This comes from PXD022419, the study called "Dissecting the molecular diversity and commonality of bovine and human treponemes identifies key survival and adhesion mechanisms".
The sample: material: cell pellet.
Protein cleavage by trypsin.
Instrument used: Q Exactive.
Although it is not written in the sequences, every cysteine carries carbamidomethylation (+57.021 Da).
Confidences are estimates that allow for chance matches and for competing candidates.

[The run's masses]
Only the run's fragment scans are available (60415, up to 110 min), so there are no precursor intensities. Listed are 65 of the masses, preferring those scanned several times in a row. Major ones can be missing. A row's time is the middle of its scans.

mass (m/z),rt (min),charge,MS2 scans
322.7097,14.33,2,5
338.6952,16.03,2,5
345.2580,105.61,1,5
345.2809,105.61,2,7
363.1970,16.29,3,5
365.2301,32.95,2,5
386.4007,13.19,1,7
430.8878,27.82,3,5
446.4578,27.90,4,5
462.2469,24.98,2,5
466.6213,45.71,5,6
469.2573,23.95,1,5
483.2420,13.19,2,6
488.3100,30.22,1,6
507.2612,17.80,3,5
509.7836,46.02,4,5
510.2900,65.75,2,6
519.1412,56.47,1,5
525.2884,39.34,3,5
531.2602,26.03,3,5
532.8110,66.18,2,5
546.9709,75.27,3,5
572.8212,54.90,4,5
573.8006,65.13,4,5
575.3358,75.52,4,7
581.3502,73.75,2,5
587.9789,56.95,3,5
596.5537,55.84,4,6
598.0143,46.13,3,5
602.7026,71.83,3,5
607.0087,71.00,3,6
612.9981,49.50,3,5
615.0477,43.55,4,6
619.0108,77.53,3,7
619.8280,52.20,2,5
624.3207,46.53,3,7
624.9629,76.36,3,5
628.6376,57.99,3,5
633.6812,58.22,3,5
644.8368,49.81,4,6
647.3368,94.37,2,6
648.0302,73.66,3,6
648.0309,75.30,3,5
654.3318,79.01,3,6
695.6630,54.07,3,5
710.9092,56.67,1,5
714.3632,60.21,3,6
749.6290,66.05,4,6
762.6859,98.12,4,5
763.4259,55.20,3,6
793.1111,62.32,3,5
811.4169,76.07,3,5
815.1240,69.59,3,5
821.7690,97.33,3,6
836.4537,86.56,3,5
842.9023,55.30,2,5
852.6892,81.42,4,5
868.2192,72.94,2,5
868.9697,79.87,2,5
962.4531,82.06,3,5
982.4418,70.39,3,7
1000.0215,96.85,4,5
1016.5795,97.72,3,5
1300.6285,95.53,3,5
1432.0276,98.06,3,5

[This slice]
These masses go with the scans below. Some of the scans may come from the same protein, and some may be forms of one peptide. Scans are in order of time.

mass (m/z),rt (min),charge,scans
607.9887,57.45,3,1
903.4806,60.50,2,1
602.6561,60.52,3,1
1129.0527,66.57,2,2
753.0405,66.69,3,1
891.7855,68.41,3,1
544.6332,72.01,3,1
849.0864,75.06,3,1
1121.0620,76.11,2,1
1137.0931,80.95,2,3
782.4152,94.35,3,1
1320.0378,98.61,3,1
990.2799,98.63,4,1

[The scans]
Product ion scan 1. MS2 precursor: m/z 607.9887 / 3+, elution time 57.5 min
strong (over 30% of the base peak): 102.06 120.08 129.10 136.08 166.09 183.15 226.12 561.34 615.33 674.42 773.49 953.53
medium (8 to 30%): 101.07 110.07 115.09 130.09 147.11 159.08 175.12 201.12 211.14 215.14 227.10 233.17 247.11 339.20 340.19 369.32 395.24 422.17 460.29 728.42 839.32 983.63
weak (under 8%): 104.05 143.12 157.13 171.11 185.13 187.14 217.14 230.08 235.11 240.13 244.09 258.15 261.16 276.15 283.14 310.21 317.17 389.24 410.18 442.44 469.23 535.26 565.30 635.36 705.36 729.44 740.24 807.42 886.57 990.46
Likeliest peptide: VM(ox)YADNEPLVITTAIR, secure
Interpreted peaks: Imm-E (102.06), Imm-M (104.05), Imm-Y (136.08), y1 (175.12), b2 (247.11), PLV internal (310.21), EPL internal (340.19), b3 (410.18), y4 (460.29), y5 (561.34), y6 (674.42), y7 (773.49), b7 (839.32), y8 (886.57), y9 (983.63)
Looks chimeric with: IFPQLPEIEK (2+, m/z 607.35): y1 (147.11), b2 (261.16), y2 (276.15), y3 (389.24), y5 (615.33), y6 (728.42), y8 (953.53)

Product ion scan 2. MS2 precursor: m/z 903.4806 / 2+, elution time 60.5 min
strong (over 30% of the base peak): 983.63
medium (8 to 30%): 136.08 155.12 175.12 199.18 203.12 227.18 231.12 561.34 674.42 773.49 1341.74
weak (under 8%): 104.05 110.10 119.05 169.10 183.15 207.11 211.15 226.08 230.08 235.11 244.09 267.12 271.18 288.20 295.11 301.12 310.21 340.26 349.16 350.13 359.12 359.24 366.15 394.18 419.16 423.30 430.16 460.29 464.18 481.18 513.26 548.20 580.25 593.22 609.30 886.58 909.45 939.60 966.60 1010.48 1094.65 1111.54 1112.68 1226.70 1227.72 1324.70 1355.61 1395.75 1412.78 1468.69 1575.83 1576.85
Relative to scan 1, this peptide measures about 16.00 Da lighter. The peaks in common include that scan's y1, y4, y5, y6, y7, y8 and y9. Shifted by that mass: that scan's b2 to 231.12, b3 to 394.18.
Likeliest peptide: VMYADNEPLVITTAIR, secure
Interpreted peaks: Imm-M (104.05), Imm-Y (136.08), y1 (175.12), PL-28 internal (183.15), a2 (203.12), YA-28 internal (207.11), PL internal (211.15), NE-18 internal (226.08), DN internal (230.08), b2 (231.12), YA internal (235.11), NE internal (244.09), MY-28 internal (267.12), y2-17 (271.18), y2 (288.20), MY internal (295.11), ADN internal (301.12), PLV internal (310.21), YAD internal (350.13), DNE internal (359.12), y3 (359.24), MYA internal (366.15), b3 (394.18), PLVI internal (423.30), ADNE internal (430.16), y4 (460.29), YADN internal (464.18), MYAD internal (481.18), y5 (561.34), b5 (580.25), y6 (674.42), y7 (773.49), y8 (886.58), y9-17 (966.60), y9 (983.63), y10 (1112.68), y12 (1341.74), y13-17 (1395.75), y13 (1412.78), y14 (1575.83)
Looks chimeric with: LIILEDTTSNVTGFER (2+, m/z 904.48): b2 (227.18), b3 (340.26), y5 (609.30), y8 (909.45), y10 (1111.54), y12 (1355.61), y13 (1468.69)

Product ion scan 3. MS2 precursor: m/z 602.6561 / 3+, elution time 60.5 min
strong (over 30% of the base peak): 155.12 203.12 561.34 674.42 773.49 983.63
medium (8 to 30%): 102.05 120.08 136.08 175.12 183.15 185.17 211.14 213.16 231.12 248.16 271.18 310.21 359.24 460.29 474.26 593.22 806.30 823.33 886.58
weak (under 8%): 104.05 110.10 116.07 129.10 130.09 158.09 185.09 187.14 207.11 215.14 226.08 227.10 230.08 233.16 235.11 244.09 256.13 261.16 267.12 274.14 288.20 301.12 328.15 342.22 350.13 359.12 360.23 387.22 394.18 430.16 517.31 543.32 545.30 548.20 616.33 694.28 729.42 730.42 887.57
Same neutral mass as scan 2, at another charge and at about the same time. Shared peaks include that scan's y2, y3, y4, y5, y6, y7, y8 and y9.
Likeliest peptide: VMYADNEPLVITTAIR, secure
Interpreted peaks: Imm-M (104.05), Imm-Y (136.08), y1-17 (158.09), y1 (175.12), PL-28 internal (183.15), IT-28 internal (187.14), a2 (203.12), YA-28 internal (207.11), PL internal (211.14), IT internal (215.14), NE-18 internal (226.08), EP internal (227.10), DN internal (230.08), b2 (231.12), YA internal (235.11), NE internal (244.09), TTA-18 internal (256.13), y2-17 (271.18), TTA internal (274.14), y2 (288.20), ADN internal (301.12), PLV internal (310.21), y3-17 (342.22), YAD internal (350.13), DNE internal (359.12), y3 (359.24), ITTA internal (387.22), b3 (394.18), ADNE internal (430.16), y4 (460.29), y5-18 (543.32), y5 (561.34), y6 (674.42), b6 (694.28), y7 (773.49), b7-17 (806.30), b7 (823.33), y8 (886.58), y9 (983.63)
Looks chimeric with: VLFLIAAPETK (2+, m/z 601.37): b2 (213.16), y2 (248.16), b3 (360.23), y4 (474.26), y5 (545.30), y6 (616.33)

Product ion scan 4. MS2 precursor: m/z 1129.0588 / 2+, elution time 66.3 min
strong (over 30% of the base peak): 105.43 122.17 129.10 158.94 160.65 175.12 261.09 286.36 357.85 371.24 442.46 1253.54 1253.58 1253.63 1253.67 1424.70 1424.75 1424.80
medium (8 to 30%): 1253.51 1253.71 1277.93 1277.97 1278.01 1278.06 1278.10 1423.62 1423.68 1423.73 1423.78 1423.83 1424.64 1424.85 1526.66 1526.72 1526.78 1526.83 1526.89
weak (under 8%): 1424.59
Likeliest peptide: EMIEAIM(ox)GIAGNYNYVTPVR, probable
Interpreted peaks: y1 (175.12), b2 (261.09), y3 (371.24), y11 (1253.63), y13 (1423.73)

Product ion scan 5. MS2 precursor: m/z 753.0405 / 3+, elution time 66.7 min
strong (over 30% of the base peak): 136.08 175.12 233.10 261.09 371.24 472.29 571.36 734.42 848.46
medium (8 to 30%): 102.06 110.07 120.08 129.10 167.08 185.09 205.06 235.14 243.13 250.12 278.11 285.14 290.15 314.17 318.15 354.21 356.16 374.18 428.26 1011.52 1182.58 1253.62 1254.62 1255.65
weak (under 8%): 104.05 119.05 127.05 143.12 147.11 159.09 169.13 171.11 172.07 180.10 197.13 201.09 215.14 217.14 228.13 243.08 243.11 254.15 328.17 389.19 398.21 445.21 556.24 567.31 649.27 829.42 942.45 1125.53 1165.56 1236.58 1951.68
The same neutral mass as scan 4, at another charge and at about the same time. Shared peaks include that scan's b2, y1, y3 and y11.
Likeliest peptide: EMIEAIM(ox)GIAGNYNYVTPVR, secure
Interpreted peaks: a1 (102.06), Imm-M (104.05), Imm-Y (136.08), GI-28 internal (143.12), PV-28 internal (169.13), GI internal (171.11), GN internal (172.07), y1 (175.12), PV internal (197.13), EA internal (201.09), M(ox)G internal (205.06), IE-28 internal (215.14), y4-17^2 (228.13), a2 (233.10), b2-18 (243.08), AGN internal (243.11), IE internal (243.13), NY-28 internal (250.12), b2 (261.09), NY internal (278.11), IEA internal (314.17), IM(ox)G internal (318.15), y3-17 (354.21), b3-18 (356.16), y3 (371.24), b3 (374.18), AIM(ox)G internal (389.19), MIEA internal (445.21), y4 (472.29), b5-18 (556.24), y5 (571.36), y6 (734.42), y7 (848.46), y8 (1011.52), y10-17 (1165.56), b12-64 (1182.58), y11 (1253.62)

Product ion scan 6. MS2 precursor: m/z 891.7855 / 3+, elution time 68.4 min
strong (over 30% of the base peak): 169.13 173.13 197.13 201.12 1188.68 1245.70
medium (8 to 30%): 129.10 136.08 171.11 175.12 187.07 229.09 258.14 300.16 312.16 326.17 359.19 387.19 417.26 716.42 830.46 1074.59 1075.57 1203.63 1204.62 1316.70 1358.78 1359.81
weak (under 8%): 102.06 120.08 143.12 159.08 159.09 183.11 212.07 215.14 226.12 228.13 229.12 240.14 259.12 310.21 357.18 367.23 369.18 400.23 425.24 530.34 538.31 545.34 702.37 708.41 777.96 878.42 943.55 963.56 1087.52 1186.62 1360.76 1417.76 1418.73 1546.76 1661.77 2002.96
Likeliest peptide: SLGEIGINNNDETIEMINWINRK, secure
Interpreted peaks: Imm-E (102.06), y1-18 (129.10), Imm-W (159.09), a2 (173.13), b2-18 (183.11), b2 (201.12), b3-18 (240.14), b3 (258.14), LGE internal (300.16), GEIG internal (357.18), a4 (359.19), b4-18 (369.18), b4 (387.19), y3-17 (400.23), y3 (417.26), y4 (530.34), y5 (716.42), y6 (830.46), y7 (943.55), y8 (1074.59), y9 (1203.63), y11 (1417.76)
Looks chimeric with: LDPVLGPQAALYSGIIR (2+, m/z 892.01): y1 (175.12), b2 (229.12), b3 (326.17), b4 (425.24), y5 (545.34), y6 (708.41), y9 (963.56), y11 (1188.68), y12 (1245.70), y13 (1358.78)

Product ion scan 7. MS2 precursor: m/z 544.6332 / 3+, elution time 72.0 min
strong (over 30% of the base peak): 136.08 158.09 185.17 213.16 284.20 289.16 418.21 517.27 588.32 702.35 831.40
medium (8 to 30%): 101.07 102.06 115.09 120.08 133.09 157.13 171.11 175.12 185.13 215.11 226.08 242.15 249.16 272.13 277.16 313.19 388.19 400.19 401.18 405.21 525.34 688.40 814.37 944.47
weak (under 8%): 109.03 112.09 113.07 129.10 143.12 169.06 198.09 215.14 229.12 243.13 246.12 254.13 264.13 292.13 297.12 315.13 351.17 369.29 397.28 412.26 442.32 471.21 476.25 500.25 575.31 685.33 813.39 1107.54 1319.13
Likeliest peptide: LVALQYIENAVEGGR, secure
Interpreted peaks: Imm-Q (101.07), Imm-E (102.06), Imm-R-17 (112.09), Imm-Y (136.08), VA-28 internal (143.12), AL-28 internal (157.13), y1-17 (158.09), VA internal (171.11), y1 (175.12), AL internal (185.13), a2 (185.17), b2 (213.16), y2-17 (215.11), IE-28 internal (215.14), VE internal (229.12), LQ internal (242.15), IE internal (243.13), YI-28 internal (249.16), QY-28 internal (264.13), y3-17 (272.13), YI internal (277.16), b3 (284.20), y3 (289.16), QY internal (292.13), ENA-18 internal (297.12), ALQ internal (313.19), ENA internal (315.13), a4 (369.29), b4 (397.28), y4-18 (400.19), y4-17 (401.18), LQY internal (405.21), VALQ internal (412.26), y4 (418.21), ALQY internal (476.25), y5-17 (500.25), y5 (517.27), b5 (525.34), y6 (588.32), y7-17 (685.33), b6 (688.40), y7 (702.35), y8-18 (813.39), y8-17 (814.37), y8 (831.40), y10 (1107.54)

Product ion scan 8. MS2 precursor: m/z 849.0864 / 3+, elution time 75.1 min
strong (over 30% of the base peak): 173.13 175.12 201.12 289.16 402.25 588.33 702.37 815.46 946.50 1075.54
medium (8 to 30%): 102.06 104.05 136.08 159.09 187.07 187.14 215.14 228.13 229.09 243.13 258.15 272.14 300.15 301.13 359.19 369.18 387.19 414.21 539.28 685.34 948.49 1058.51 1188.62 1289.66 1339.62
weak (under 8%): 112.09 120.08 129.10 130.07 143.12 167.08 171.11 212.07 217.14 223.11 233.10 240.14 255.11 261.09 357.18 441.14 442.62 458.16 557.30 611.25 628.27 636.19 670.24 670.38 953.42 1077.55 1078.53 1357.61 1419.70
Against scan 6, the neutral mass is about 128.10 Da lighter. Recurring here: scan 6's b2, b3 and b4. Moved by the same mass: scan 6's y3 to 289.16 (y2 here), y4 to 402.25 (y3 here), y5 to 588.33 (y4 here), y6 to 702.37 (y5 here), y7 to 815.46 (y6 here).
Likeliest peptide: SLGEIGINNNDETIEMINWINR, secure
Interpreted peaks: Imm-E (102.06), Imm-M (104.05), Imm-R-17 (112.09), LG-28 internal (143.12), Imm-W (159.09), LG internal (171.11), a2 (173.13), y1 (175.12), GE internal (187.07), TI-28 internal (187.14), b2 (201.12), TI internal (215.14), IN internal (228.13), NN internal (229.09), EM-28 internal (233.10), b3-18 (240.14), EI internal (243.13), b3 (258.15), EM internal (261.09), y2-17 (272.14), y2 (289.16), LGE internal (300.15), NW internal (301.13), GEIG internal (357.18), b4-18 (369.18), b4 (387.19), y3 (402.25), INW internal (414.21), NNND internal (458.16), b6-18 (539.28), b6 (557.30), y4 (588.33), b7 (670.38), y5-17 (685.34), y5 (702.37), y6 (815.46), y7 (946.50), y8-17 (1058.51), y8 (1075.54), y9 (1188.62), b13-18 (1339.62)

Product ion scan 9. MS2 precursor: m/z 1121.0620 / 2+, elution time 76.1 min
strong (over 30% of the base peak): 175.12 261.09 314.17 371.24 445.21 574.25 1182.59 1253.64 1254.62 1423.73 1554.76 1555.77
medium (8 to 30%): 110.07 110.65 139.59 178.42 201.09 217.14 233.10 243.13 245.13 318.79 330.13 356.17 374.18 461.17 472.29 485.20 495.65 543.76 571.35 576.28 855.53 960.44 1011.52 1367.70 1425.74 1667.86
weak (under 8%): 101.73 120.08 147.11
Against scan 5, this peptide measures about 15.99 Da lighter. The peaks in common include scan 5's b2, b3, y1, y3, y4, y5, y8 and y11.
Likeliest peptide: EMIEAIMGIAGNYNYVTPVR, secure
Interpreted peaks: y1 (175.12), EA internal (201.09), MI-28 internal (217.14), a2 (233.10), IE internal (243.13), MI internal (245.13), b2 (261.09), IEA internal (314.17), b3-18 (356.17), y3 (371.24), b3 (374.18), MIEA internal (445.21), y4 (472.29), b4-18 (485.20), y5 (571.35), b5 (574.25), y8 (1011.52), y10 (1182.59), y11 (1253.64), y13 (1423.73), y14 (1554.76), y14 13C (1555.77), y15 (1667.86)

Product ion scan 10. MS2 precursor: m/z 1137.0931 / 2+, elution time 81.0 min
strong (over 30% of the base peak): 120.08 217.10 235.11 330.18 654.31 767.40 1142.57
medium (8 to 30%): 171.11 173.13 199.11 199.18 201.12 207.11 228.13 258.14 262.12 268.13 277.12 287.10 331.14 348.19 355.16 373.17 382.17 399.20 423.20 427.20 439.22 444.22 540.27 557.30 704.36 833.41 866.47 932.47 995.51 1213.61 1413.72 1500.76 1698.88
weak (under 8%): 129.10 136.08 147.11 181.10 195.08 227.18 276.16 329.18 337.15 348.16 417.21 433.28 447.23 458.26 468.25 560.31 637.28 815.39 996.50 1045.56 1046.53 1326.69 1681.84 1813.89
Likeliest peptide: FSIINPTSSLAFEVLNTYEK, secure
Interpreted peaks: Imm-F (120.08), y1-18 (129.10), Imm-Y (136.08), y1 (147.11), PT-28 internal (171.11), SI-28 internal (173.13), PT-18 internal (181.10), PT internal (199.11), II-28 internal (199.18), SI internal (201.12), a2 (207.11), b2-18 (217.10), II internal (227.18), IN internal (228.13), b2 (235.11), y2-18 (258.14), y2 (276.16), FE internal (277.12), LNT internal (329.18), b3-18 (330.18), AFE internal (348.16), b3 (348.19), PTSS internal (373.17), y3 (439.22), AFEV internal (447.23), y4 (540.27), PTSSLA internal (557.30), y5-17 (637.28), y5 (654.31), y6 (767.40), y7 (866.47), y8 (995.51), y9 (1142.57), y10 (1213.61), y11 (1326.69), y12 (1413.72), y13 (1500.76), y15-17 (1681.84), y15 (1698.88)

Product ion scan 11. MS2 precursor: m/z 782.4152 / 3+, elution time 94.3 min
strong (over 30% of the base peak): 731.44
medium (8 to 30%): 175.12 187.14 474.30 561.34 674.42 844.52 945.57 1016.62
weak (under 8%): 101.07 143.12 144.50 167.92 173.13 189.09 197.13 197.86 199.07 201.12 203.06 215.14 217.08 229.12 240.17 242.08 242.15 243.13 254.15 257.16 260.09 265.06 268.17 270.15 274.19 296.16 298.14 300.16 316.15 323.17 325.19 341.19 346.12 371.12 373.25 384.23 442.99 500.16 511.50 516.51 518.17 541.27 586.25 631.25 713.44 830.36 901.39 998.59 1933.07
Likeliest peptide: GDSEEIQAALDSLATIGLSTVVR, secure
Interpreted peaks: Imm-Q (101.07), SL-28 internal (173.13), y1 (175.12), TI-28 internal (187.14), ST internal (189.09), TI-18 internal (197.13), SE-18 internal (199.07), SL internal (201.12), DS internal (203.06), TI internal (215.14), SE internal (217.08), LD internal (229.12), b3-18 (242.08), IQ internal (242.15), EI internal (243.13), y2-17 (257.16), b3 (260.09), y2 (274.19), LDS-18 internal (298.14), ALD internal (300.16), LDS internal (316.15), SEE internal (346.12), b4-18 (371.12), y3 (373.25), IQAA internal (384.23), y4 (474.30), b5-18 (500.16), b5 (518.17), y5 (561.34), b6 (631.25), y6 (674.42), y7-18 (713.44), y7 (731.44), b8 (830.36), y8 (844.52), b9 (901.39), y9 (945.57), y10-18 (998.59), y10 (1016.62)

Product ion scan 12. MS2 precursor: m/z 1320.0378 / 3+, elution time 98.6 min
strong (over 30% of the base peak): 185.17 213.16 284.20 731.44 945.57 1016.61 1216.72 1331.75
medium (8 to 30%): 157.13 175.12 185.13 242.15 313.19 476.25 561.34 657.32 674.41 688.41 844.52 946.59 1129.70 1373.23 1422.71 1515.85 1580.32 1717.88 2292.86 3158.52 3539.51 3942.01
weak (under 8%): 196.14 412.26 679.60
Against scan 11, the neutral mass is about 1612.87 Da heavier. Recurring here: that scan's y1, y5, y6, y7, y8, y9 and y10.
Likeliest peptide: LVALQYIENAVEGGRGDSEEIQAALDSLATIGLSTVVR, probable
Interpreted peaks: AL-28 internal (157.13), y1 (175.12), AL internal (185.13), a2 (185.17), b2 (213.16), LQ internal (242.15), b3 (284.20), ALQ internal (313.19), VALQ internal (412.26), y5 (561.34), y6 (674.41), b6 (688.41), y7 (731.44), y8 (844.52), y9 (945.57), y10 (1016.61), y11 (1129.70), y12 (1216.72), y13 (1331.75), y15 (1515.85)

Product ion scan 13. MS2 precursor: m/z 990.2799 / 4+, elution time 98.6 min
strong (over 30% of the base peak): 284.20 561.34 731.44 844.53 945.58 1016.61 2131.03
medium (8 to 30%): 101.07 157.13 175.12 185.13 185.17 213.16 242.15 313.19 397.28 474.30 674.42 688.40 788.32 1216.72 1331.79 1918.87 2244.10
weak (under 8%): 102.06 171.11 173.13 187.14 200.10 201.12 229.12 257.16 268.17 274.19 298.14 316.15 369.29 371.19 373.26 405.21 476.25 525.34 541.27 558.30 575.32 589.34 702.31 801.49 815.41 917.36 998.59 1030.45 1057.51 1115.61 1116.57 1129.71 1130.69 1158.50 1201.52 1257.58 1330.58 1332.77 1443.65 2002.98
Same neutral mass as scan 12, in a different charge state and at about the same time. The peaks in common include scan 12's y1, y5, y6, y7, y8, y9, y10 and y11.
Likeliest peptide: LVALQYIENAVEGGRGDSEEIQAALDSLATIGLSTVVR, secure
Interpreted peaks: Imm-Q (101.07), Imm-E (102.06), AL-28 internal (157.13), VA internal (171.11), SL-28 internal (173.13), y1 (175.12), AL internal (185.13), a2 (185.17), QA internal (200.10), SL internal (201.12), b2 (213.16), VE internal (229.12), LQ internal (242.15), y2-17 (257.16), y2 (274.19), b3 (284.20), LDS-18 internal (298.14), ALQ internal (313.19), LDS internal (316.15), a4 (369.29), EIQ internal (371.19), y3 (373.26), b4 (397.28), LQY internal (405.21), y4 (474.30), ALQY internal (476.25), b5 (525.34), y5 (561.34), y6 (674.42), b6 (688.40), y7 (731.44), b7 (801.49), y8 (844.53), y9 (945.58), y10-18 (998.59), y10 (1016.61), b20-17^2 (1057.51), b10 (1115.61), y11 (1129.71), b20 (2131.03), b21 (2244.10)

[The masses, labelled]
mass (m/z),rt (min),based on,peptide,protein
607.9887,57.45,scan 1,VM(ox)YADNEPLVITTAIR,HEAT repeat domain-containing protein (A0A0B7GSG4)
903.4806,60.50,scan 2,VMYADNEPLVITTAIR,HEAT repeat domain-containing protein (A0A0B7GSG4)
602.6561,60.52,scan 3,VMYADNEPLVITTAIR,HEAT repeat domain-containing protein (A0A0B7GSG4)
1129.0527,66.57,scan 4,EMIEAIM(ox)GIAGNYNYVTPVR,HEAT repeat domain-containing protein (A0A0B7GSG4)
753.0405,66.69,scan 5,EMIEAIM(ox)GIAGNYNYVTPVR,HEAT repeat domain-containing protein (A0A0B7GSG4)
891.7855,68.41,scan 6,SLGEIGINNNDETIEMINWINRK,HEAT repeat domain-containing protein (A0A0B7GSG4)
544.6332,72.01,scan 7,LVALQYIENAVEGGR,HEAT repeat domain-containing protein (A0A0B7GSG4)
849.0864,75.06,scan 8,SLGEIGINNNDETIEMINWINR,HEAT repeat domain-containing protein (A0A0B7GSG4)
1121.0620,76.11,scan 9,EMIEAIMGIAGNYNYVTPVR,HEAT repeat domain-containing protein (A0A0B7GSG4)
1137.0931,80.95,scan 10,FSIINPTSSLAFEVLNTYEK,HEAT repeat domain-containing protein (A0A0B7GSG4)
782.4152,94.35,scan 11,GDSEEIQAALDSLATIGLSTVVR,HEAT repeat domain-containing protein (A0A0B7GSG4)
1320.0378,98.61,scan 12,LVALQYIENAVEGGRGDSEEIQAALDSLATIGLSTVVR,HEAT repeat domain-containing protein (A0A0B7GSG4)
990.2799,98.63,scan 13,LVALQYIENAVEGGRGDSEEIQAALDSLATIGLSTVVR,HEAT repeat domain-containing protein (A0A0B7GSG4)

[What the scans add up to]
- Scans 1, 2, 3, 4, 5, 6, 7, 8, 9, 10, 11, 12 and 13: 8 peptides of HEAT repeat domain-containing protein (FUT82_09015, A0A0B7GSG4, Treponema phagedenis). These scans cover residues 68-105, 140-198 and 208-227 of its 242 residues.